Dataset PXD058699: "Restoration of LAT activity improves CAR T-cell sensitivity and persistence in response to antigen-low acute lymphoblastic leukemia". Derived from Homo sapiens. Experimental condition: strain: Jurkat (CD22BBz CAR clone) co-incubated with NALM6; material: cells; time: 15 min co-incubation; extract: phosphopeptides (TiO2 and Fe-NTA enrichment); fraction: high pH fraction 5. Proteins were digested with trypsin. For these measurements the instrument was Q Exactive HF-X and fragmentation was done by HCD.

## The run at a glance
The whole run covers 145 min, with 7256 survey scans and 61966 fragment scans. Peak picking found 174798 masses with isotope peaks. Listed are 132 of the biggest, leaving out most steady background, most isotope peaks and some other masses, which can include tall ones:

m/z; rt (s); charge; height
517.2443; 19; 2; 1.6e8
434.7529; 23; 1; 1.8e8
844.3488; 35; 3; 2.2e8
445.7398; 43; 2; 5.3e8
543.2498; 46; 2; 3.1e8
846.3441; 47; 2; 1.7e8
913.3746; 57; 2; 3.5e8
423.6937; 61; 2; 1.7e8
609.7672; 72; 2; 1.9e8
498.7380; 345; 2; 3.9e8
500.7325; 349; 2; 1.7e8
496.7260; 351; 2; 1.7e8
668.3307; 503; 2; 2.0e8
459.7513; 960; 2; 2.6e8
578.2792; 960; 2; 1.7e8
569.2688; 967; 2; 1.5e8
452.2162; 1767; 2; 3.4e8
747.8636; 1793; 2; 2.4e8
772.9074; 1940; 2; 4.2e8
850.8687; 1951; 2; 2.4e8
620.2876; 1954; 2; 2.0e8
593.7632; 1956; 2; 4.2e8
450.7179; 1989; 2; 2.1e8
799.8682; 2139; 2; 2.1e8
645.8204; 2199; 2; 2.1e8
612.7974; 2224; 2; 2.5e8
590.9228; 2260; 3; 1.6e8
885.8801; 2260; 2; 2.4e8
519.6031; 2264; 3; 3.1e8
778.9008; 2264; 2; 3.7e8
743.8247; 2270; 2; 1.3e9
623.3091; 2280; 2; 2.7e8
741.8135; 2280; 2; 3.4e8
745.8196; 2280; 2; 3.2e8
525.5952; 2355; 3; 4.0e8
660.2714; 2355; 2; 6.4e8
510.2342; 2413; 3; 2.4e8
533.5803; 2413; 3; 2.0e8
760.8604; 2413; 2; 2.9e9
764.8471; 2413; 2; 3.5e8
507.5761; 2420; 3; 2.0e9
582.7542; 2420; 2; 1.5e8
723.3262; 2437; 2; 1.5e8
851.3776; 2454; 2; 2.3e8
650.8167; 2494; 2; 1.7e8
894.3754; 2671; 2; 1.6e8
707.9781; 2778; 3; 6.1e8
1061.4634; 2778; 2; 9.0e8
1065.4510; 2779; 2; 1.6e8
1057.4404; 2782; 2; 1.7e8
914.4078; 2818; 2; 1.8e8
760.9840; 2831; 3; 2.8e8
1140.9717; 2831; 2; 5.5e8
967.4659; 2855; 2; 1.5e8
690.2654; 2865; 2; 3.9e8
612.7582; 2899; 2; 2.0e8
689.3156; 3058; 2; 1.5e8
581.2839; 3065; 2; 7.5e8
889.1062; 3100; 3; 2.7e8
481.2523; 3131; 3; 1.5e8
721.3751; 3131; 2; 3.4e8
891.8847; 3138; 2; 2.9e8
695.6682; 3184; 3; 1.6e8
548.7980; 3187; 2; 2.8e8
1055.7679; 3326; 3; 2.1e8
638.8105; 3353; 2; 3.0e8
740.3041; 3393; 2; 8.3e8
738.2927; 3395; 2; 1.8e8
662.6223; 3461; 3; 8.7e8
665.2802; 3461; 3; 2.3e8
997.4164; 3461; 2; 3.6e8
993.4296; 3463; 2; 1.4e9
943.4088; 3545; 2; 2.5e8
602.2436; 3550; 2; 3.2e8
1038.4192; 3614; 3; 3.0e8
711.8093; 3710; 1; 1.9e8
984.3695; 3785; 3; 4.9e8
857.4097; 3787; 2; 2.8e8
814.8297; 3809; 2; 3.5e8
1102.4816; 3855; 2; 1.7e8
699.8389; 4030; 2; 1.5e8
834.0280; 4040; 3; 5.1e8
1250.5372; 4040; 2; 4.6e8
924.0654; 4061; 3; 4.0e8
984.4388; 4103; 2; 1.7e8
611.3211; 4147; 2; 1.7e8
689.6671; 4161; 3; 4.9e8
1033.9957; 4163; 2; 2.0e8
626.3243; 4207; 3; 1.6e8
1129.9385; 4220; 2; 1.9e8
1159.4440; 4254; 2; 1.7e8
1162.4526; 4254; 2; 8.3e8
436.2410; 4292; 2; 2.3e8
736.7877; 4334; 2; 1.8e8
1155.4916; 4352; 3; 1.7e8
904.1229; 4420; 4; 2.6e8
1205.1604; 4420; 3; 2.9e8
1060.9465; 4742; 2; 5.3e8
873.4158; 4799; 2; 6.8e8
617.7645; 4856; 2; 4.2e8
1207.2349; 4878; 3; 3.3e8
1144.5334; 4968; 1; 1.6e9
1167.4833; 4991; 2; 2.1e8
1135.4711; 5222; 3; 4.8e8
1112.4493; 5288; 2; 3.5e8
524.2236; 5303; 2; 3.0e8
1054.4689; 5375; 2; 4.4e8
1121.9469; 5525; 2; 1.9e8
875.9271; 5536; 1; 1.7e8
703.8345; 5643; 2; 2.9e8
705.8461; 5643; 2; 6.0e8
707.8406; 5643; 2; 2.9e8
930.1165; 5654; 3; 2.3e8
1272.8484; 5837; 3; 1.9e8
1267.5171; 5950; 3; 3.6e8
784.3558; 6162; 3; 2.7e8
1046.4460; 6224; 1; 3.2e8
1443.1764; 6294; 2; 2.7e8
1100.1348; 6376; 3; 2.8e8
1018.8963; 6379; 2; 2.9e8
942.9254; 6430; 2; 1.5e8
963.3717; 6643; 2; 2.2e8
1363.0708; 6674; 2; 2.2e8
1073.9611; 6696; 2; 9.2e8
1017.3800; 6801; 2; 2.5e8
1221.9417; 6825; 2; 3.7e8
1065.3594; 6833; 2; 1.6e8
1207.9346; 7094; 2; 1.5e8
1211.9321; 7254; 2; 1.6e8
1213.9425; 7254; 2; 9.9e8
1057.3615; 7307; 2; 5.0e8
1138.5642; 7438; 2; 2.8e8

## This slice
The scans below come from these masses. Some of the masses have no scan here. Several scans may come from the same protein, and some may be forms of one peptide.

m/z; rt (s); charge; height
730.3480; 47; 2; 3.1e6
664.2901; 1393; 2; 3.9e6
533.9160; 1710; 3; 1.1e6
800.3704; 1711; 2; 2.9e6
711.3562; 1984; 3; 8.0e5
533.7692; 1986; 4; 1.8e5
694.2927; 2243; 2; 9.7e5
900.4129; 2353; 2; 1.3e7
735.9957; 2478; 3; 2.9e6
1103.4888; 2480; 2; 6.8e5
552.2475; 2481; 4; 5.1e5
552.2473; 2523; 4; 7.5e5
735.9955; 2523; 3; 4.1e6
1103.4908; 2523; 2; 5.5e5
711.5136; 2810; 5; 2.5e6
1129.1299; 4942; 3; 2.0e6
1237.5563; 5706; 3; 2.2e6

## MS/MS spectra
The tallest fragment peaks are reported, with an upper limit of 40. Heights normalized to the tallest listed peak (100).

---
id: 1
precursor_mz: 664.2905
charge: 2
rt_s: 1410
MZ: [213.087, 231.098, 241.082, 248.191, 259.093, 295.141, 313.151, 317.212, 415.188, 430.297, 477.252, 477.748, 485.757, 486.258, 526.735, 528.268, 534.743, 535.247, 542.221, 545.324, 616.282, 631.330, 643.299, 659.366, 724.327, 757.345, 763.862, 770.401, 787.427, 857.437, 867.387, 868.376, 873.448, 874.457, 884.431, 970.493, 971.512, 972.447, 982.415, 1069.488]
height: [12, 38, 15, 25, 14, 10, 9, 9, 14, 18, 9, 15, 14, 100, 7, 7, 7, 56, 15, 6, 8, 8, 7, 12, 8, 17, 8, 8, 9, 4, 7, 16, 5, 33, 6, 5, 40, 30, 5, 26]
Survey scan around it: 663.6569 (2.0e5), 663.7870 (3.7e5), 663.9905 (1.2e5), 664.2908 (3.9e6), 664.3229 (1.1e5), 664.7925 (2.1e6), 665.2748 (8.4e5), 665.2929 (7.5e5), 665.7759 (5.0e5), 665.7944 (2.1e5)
ID: EEPSQNDIS[+79.9663]PK[+4.0251] (firm)
Protein: Nucleolar RNA helicase 2 (DDX21, Q9NR30)
Labelled peaks: 231.098 a(2) | 241.082 b(2)-H2O | 248.191 y(2) | 259.093 b(2) | 313.151 y(5)-H2O^2 | 317.212 y(3)-H3PO4 | 415.188 y(3) | 430.297 y(4)-H3PO4 | 486.258 y(9)-H3PO4^2 | 526.735 y(9)-NH3^2 | 528.268 y(4) | 535.247 y(9)^2 | 542.221 int(PSQND) | 545.324 y(5)-H3PO4 | 643.299 y(5) | 659.366 y(6)-H3PO4 | 757.345 y(6) | 787.427 y(7)-H3PO4 | 867.387 y(7)-H2O | 868.376 y(7)-NH3 | 874.457 y(8)-H3PO4 | 971.512 y(9)-H3PO4 | 982.415 b(9)-H3PO4 | 1069.488 y(9)

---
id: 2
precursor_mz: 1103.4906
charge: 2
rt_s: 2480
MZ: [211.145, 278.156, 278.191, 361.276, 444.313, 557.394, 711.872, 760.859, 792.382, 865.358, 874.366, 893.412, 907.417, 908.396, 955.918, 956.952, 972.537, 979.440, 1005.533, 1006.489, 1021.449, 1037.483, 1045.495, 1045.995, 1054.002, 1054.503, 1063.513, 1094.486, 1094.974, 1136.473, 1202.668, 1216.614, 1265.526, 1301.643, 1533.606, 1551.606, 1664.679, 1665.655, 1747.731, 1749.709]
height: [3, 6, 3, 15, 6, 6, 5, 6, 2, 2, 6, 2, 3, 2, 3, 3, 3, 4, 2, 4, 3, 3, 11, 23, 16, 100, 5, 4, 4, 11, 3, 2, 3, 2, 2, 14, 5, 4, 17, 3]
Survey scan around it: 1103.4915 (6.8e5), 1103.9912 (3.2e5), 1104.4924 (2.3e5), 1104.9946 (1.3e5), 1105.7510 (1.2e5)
ID: R[+6.0201]DHANYEEDENGDIT[+79.9663]PIK[+4.0251] (firm)
Protein: M-phase phosphoprotein 6 (MPHOSPH6, Q99547)
Labelled peaks: 211.145 int(PI) | 278.156 b(2) | 361.276 y(3) | 444.313 y(4)-H3PO4 | 557.394 y(5)-H3PO4 | 874.366 b(15)-H3PO4^2 | 955.918 y(16)-H2O^2 | 972.537 y(9)-H3PO4 | 979.440 b(17)-H3PO4^2 | 1021.449 b(8) | 1054.503 prec-H3PO4^2 | 1094.486 prec-H2O^2 | 1094.974 prec-NH3^2 | 1136.473 b(9) | 1265.526 b(10) | 1533.606 b(13)-H2O | 1551.606 b(13) | 1664.679 b(14) | 1747.731 b(15)-H3PO4

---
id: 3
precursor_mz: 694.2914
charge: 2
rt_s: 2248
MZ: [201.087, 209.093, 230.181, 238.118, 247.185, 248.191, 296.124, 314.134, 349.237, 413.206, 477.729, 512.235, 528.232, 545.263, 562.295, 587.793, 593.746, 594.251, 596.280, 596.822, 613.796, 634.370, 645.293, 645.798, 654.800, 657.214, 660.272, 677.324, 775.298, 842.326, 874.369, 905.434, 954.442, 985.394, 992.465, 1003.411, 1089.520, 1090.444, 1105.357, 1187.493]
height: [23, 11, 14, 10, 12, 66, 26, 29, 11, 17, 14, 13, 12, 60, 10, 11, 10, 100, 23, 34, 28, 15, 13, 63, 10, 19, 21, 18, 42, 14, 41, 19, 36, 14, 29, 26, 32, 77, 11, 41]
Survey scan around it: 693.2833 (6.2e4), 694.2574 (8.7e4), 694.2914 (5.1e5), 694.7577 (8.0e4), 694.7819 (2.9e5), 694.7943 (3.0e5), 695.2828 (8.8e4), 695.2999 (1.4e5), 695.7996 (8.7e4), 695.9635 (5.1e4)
ID: AEPSEVDMNS[+79.9663]PK[+4.0251] (firm)
Protein: Nucleolar RNA helicase 2 (DDX21, Q9NR30)
Labelled peaks: 201.087 b(2) | 230.181 y(2)-H2O | 248.191 y(2) | 296.124 int(EPS-H2O) | 314.134 int(EPS) | 413.206 int(PSEV) | 528.232 int(PSEVD) | 545.263 y(10)-H3PO4^2 | 562.295 y(5)-H3PO4 | 594.251 y(10)^2 | 660.272 y(5) | 677.324 y(6)-H3PO4 | 775.298 y(6) | 874.369 y(7) | 905.434 y(8)-H3PO4 | 985.394 y(8)-H2O | 992.465 y(9)-H3PO4 | 1003.411 y(8) | 1089.520 y(10)-H3PO4 | 1090.444 y(9) | 1187.493 y(10)

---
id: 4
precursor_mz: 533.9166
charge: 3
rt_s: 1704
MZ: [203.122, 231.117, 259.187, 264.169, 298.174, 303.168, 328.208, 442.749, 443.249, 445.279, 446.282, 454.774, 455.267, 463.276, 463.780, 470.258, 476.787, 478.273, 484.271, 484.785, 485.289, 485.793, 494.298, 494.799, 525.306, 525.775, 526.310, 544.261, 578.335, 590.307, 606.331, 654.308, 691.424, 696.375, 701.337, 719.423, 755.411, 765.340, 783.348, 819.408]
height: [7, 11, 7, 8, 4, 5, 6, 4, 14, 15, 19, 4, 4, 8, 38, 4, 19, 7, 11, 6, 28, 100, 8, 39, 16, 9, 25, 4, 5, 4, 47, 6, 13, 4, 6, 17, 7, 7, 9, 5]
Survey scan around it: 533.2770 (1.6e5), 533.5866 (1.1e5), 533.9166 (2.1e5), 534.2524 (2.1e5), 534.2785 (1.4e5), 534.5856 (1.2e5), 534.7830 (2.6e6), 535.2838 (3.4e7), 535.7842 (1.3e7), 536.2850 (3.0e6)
ID: LR[+6.0201]SDAGLES[+79.9663]DTAM[+15.9949]K[+4.0251] (good)
Protein: Nucleolar RNA helicase 2 (DDX21, Q9NR30)
Labelled peaks: 259.187 b(2)-NH3 | 298.174 y(2) | 470.258 y(4) | 478.273 b(4) | 578.335 a(6) | 606.331 b(6) | 654.308 y(6)-H3PO4 | 691.424 a(7) | 719.423 b(7) | 783.348 y(7)-H3PO4

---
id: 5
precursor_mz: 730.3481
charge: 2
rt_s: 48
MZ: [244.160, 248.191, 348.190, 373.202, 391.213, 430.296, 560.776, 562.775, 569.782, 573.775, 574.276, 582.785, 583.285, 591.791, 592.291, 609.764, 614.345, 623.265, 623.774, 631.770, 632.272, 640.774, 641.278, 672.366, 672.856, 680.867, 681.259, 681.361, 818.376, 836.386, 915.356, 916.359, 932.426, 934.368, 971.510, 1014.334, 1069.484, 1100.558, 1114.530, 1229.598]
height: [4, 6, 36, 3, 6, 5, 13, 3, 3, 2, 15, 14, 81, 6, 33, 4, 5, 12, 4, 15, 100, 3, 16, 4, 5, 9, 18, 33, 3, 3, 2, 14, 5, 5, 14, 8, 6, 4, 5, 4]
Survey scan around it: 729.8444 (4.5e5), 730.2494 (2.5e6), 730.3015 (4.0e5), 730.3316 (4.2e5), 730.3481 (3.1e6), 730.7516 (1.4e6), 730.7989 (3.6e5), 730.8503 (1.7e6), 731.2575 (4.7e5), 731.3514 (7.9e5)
Compared with scan 1, the neutral mass is about 132.12 Da heavier. Recurring here: scan 1's y(2) and y(9). Moved by the same mass: scan 1's b(2) to 391.213 (b(3) here).
ID: K[+4.0251]EEPSQNDIS[+79.9663]PK[+4.0251] (good)
Protein: Nucleolar RNA helicase 2 (DDX21, Q9NR30)
Labelled peaks: 244.160 b(2)-H2O | 248.191 y(2) | 373.202 b(3)-H2O | 391.213 b(3) | 430.296 y(4)-H3PO4 | 681.361 prec-H3PO4^2 | 932.426 b(8) | 971.510 y(9)-H3PO4 | 1069.484 y(9) | 1100.558 y(10)-H3PO4 | 1114.530 b(10)-H3PO4 | 1229.598 y(11)-H3PO4

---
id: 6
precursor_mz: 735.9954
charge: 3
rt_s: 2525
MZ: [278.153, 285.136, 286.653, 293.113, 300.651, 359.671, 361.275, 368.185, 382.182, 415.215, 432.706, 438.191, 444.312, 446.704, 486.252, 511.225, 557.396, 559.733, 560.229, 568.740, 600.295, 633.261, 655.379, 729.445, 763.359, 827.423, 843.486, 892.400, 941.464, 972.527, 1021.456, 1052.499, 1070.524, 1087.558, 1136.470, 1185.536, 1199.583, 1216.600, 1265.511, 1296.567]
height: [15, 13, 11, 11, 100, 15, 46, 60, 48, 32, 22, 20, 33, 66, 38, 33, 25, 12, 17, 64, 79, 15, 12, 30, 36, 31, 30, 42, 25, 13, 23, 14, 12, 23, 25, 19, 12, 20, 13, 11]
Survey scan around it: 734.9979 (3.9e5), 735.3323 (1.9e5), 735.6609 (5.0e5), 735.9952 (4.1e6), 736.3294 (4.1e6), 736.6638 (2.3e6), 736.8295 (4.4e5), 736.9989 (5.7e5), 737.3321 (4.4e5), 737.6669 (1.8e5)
Same neutral mass as scan 2, in a different charge state. Shared peaks include that scan's b(2), b(9), b(10) and y(3).
ID: R[+6.0201]DHANYEEDENGDIT[+79.9663]PIK[+4.0251] (firm)
Protein: M-phase phosphoprotein 6 (MPHOSPH6, Q99547)
Labelled peaks: 278.153 b(2) | 293.113 int(YE) | 300.651 b(5)^2 | 361.275 y(3) | 382.182 b(6)^2 | 415.215 b(3) | 438.191 b(7)-NH3^2 | 444.312 y(4)-H3PO4 | 446.704 b(7)^2 | 486.252 b(4) | 511.225 b(8)^2 | 557.396 y(5)-H3PO4 | 559.733 b(9)-H2O^2 | 560.229 b(9)-NH3^2 | 568.740 b(9)^2 | 600.295 b(5) | 633.261 b(10)^2 | 655.379 y(5) | 729.445 y(7)-H3PO4 | 763.359 b(6) | 827.423 y(7) | 843.486 y(8)-H3PO4 | 892.400 b(7) | 941.464 y(8) | 972.527 y(9)-H3PO4 | 1052.499 y(9)-H2O | 1087.558 y(10)-H3PO4 | 1136.470 b(9) | 1185.536 y(10) | 1216.600 y(11)-H3PO4 | 1265.511 b(10) | 1296.567 y(11)-H2O

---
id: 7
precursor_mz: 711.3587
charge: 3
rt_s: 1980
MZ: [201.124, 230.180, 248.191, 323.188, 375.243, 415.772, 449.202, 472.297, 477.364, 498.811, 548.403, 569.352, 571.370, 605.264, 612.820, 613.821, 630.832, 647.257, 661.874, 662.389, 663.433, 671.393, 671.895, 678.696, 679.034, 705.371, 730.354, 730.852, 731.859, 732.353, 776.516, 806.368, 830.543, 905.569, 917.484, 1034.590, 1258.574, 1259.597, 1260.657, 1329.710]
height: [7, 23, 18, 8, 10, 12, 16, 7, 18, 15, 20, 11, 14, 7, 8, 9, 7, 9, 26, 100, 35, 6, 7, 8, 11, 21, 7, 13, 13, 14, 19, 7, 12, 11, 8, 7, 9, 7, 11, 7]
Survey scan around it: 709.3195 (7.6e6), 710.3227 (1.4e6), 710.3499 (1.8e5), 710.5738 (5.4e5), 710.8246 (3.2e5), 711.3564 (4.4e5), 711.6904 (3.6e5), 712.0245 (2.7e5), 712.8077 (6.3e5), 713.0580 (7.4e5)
ID: VTK[+4.0251]NEEPS[+79.9663]EEEIDAPK[+4.0251]PK[+4.0251] (firm)
Protein: Nucleolar RNA helicase 2 (DDX21, Q9NR30)
Labelled peaks: 201.124 b(2) | 230.180 y(2)-H2O | 248.191 y(2) | 477.364 y(4) | 548.403 y(5) | 605.264 b(10)-H2O^2 | 663.433 y(6) | 678.696 prec-H3PO4^3 | 679.034 prec-H3PO4^3+i | 705.371 b(6) | 776.516 y(7) | 905.569 y(8) | 917.484 y(16)-H3PO4^2 | 1034.590 y(9) | 1258.574 b(11)-H3PO4 | 1329.710 y(12)-H3PO4

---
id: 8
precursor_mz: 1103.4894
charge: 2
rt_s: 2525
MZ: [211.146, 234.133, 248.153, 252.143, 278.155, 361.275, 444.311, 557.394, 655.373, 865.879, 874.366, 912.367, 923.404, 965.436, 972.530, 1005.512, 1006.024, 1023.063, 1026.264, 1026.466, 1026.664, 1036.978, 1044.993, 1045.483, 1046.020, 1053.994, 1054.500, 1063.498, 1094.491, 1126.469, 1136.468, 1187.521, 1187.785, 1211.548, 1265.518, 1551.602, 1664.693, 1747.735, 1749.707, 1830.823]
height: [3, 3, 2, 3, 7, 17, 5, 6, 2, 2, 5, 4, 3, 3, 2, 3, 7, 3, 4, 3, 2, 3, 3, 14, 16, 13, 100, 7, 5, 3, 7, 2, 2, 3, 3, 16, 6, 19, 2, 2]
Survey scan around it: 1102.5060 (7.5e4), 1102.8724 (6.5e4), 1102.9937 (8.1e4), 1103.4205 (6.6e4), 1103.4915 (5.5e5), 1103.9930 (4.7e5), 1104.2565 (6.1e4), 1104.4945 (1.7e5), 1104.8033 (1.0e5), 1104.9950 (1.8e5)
The same neutral mass as scan 6, in a different charge state and at about the same time. Recurring here: that scan's b(2), b(9), b(10), y(3) and y(5).
ID: R[+6.0201]DHANYEEDENGDIT[+79.9663]PIK[+4.0251] (good)
Protein: M-phase phosphoprotein 6 (MPHOSPH6, Q99547)
Labelled peaks: 211.146 int(PI) | 278.155 b(2) | 361.275 y(3) | 444.311 y(4)-H3PO4 | 557.394 y(5)-H3PO4 | 655.373 y(5) | 874.366 b(15)-H3PO4^2 | 972.530 y(9)-H3PO4 | 1054.500 prec-H3PO4^2 | 1094.491 prec-H2O^2 | 1136.468 b(9) | 1265.518 b(10) | 1551.602 b(13) | 1664.693 b(14) | 1747.735 b(15)-H3PO4

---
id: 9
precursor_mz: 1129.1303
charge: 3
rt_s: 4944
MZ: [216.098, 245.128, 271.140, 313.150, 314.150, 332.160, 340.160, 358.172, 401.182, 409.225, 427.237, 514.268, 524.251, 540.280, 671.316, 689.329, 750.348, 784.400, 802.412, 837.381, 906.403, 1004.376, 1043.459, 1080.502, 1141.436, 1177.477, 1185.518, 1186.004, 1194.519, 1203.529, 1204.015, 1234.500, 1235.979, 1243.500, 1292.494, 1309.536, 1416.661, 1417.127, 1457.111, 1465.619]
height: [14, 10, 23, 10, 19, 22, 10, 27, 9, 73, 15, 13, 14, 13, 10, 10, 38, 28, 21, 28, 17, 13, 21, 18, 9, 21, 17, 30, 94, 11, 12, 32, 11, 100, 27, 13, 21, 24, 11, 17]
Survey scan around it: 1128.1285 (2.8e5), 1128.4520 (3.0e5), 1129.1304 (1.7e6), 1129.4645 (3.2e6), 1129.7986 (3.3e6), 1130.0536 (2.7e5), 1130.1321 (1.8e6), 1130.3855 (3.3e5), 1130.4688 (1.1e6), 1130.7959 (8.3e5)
ID: AAQSPFSIPNSSSGPYGSQDS[+79.9663]VHS[+79.9663]SPEDGGGGR[+6.0201] (speculative); or AAQSPFSIPNSSSGPYGS[+79.9663]QDSVHS[+79.9663]SPEDGGGGR[+6.0201] (speculative); or AAQSPFSIPNSS[+79.9663]SGPYGSQDSVHS[+79.9663]SPEDGGGGR[+6.0201] (speculative); or AAQSPFSIPNSSS[+79.9663]GPYGSQDSVHS[+79.9663]SPEDGGGGR[+6.0201] (speculative)
Protein: E3 ubiquitin-protein ligase ZNRF2 (ZNRF2, Q8NHG8), if the peptide is right
Labelled peaks (best match): 216.098 int(QS) | 245.128 int(PF) | 271.140 b(3) | 313.150 int(QSP) | 314.150 int(SPF-H2O) | 332.160 int(SPF) | 340.160 b(4)-H2O | 358.172 b(4) | 409.225 y(5) | 524.251 y(6) | 671.316 b(7)-H2O | 689.329 b(7) | 750.348 y(8) | 784.400 b(8)-H2O | 802.412 b(8) | 837.381 y(9) | 906.403 y(10)-H3PO4 | 1004.376 y(10) | 1043.459 y(11)-H3PO4 | 1141.436 y(11) | 1243.500 y(25)-H3PO4^2 | 1292.494 y(25)^2 | 1309.536 y(13)-H3PO4 | 1465.619 y(29)-H3PO4^2

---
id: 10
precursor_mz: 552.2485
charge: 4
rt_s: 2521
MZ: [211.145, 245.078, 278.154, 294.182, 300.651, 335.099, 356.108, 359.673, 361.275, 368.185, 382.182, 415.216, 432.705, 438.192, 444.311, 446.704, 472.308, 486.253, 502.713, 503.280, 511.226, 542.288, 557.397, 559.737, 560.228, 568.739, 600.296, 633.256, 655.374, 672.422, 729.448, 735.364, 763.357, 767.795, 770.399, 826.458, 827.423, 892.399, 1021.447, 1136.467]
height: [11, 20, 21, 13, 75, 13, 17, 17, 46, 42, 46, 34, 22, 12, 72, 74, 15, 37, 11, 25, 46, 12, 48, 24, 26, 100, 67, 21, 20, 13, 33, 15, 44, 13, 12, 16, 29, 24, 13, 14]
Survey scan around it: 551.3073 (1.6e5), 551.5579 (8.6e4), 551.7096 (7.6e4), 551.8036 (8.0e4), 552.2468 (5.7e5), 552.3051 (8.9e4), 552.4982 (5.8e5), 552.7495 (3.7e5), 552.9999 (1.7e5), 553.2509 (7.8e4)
Same neutral mass as scan 6, in a different charge state and at about the same time. Shared peaks include that scan's b(7)^2, b(8)^2, b(9), b(9)^2, b(10)^2, y(3), y(5) and y(7).
ID: R[+6.0201]DHANYEEDENGDIT[+79.9663]PIK[+4.0251] (firm)
Protein: M-phase phosphoprotein 6 (MPHOSPH6, Q99547)
Labelled peaks: 211.145 int(PI) | 245.078 int(ED) | 278.154 b(2) | 300.651 b(5)^2 | 361.275 y(3) | 382.182 b(6)^2 | 415.216 b(3) | 438.192 b(7)-NH3^2 | 444.311 y(4)-H3PO4 | 446.704 b(7)^2 | 486.253 b(4) | 502.713 b(8)-NH3^2 | 511.226 b(8)^2 | 542.288 y(4) | 557.397 y(5)-H3PO4 | 559.737 b(9)-H2O^2 | 560.228 b(9)-NH3^2 | 568.739 b(9)^2 | 600.296 b(5) | 633.256 b(10)^2 | 655.374 y(5) | 672.422 y(6)-H3PO4 | 729.448 y(7)-H3PO4 | 735.364 a(6) | 763.357 b(6) | 767.795 b(13)-NH3^2 | 770.399 y(6) | 827.423 y(7) | 892.399 b(7) | 1021.447 b(8) | 1136.467 b(9)

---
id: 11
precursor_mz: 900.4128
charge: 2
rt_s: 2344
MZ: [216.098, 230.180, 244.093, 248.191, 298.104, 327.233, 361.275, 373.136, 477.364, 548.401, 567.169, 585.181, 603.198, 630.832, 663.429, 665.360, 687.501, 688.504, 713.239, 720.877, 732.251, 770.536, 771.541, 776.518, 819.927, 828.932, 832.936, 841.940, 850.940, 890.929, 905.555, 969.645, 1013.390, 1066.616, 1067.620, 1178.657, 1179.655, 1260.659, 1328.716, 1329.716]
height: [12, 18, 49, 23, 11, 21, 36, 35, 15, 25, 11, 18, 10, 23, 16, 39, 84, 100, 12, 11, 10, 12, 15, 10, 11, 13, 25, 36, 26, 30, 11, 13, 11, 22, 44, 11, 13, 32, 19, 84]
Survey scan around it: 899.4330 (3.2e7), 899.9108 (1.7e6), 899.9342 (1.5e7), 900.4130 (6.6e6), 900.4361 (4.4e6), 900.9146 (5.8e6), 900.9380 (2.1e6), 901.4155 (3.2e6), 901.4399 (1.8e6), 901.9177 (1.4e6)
Compared with scan 7, this peptide measures about 332.24 Da lighter. Shared peaks include that scan's y(2), y(4), y(5), y(6), y(7) and y(8). Moved by the same mass: that scan's b(6) to 373.136 (b(3) here).
ID: NEEPS[+79.9663]EEEIDAPK[+4.0251]PK[+4.0251] (firm)
Protein: Nucleolar RNA helicase 2 (DDX21, Q9NR30)
Labelled peaks: 216.098 a(2) | 230.180 y(2)-H2O | 244.093 b(2) | 248.191 y(2) | 327.233 int(PK[+4.0251]P) | 373.136 b(3) | 477.364 y(4) | 548.401 y(5) | 663.429 y(6) | 665.360 y(12)-H3PO4^2 | 776.518 y(7) | 905.555 y(8) | 1329.716 y(12)-H3PO4

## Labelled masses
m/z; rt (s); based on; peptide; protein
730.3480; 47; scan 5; K[+4.0251]EEPSQNDIS[+79.9663]PK[+4.0251]; DDX21
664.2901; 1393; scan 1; EEPSQNDIS[+79.9663]PK[+4.0251]; DDX21
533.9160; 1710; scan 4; LR[+6.0201]SDAGLES[+79.9663]DTAM[+15.9949]K[+4.0251]; DDX21
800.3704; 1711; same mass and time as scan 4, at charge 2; LR[+6.0201]SDAGLES[+79.9663]DTAM[+15.9949]K[+4.0251]; DDX21
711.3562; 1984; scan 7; VTK[+4.0251]NEEPS[+79.9663]EEEIDAPK[+4.0251]PK[+4.0251]; DDX21
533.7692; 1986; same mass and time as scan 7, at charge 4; VTK[+4.0251]NEEPS[+79.9663]EEEIDAPK[+4.0251]PK[+4.0251]; DDX21
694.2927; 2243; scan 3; AEPSEVDMNS[+79.9663]PK[+4.0251]; DDX21
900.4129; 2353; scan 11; NEEPS[+79.9663]EEEIDAPK[+4.0251]PK[+4.0251]; DDX21
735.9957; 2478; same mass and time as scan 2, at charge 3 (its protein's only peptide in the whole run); R[+6.0201]DHANYEEDENGDIT[+79.9663]PIK[+4.0251]; MPHOSPH6 (rests on one peptide)
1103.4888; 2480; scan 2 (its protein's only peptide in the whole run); R[+6.0201]DHANYEEDENGDIT[+79.9663]PIK[+4.0251]; MPHOSPH6 (rests on one peptide)
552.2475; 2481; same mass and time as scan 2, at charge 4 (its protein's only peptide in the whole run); R[+6.0201]DHANYEEDENGDIT[+79.9663]PIK[+4.0251]; MPHOSPH6 (rests on one peptide)
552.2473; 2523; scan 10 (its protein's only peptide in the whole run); R[+6.0201]DHANYEEDENGDIT[+79.9663]PIK[+4.0251]; MPHOSPH6 (rests on one peptide)
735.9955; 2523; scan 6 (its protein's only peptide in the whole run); R[+6.0201]DHANYEEDENGDIT[+79.9663]PIK[+4.0251]; MPHOSPH6 (rests on one peptide)
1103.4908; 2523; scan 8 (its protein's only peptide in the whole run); R[+6.0201]DHANYEEDENGDIT[+79.9663]PIK[+4.0251]; MPHOSPH6 (rests on one peptide)
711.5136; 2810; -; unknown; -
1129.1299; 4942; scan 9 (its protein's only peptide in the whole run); AAQSPFSIPNSSSGPYGSQDS[+79.9663]VHS[+79.9663]SPEDGGGGR[+6.0201] (only a guess); ZNRF2, if the peptide is right (rests on one peptide)
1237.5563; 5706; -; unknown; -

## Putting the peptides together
- Scans 1, 3, 4, 5, 7 and 11: 6 peptides of Nucleolar RNA helicase 2 (DDX21, Q9NR30). These scans cover residues 5-18, 62-73, 80-91 and 114-131 of its 783 residues.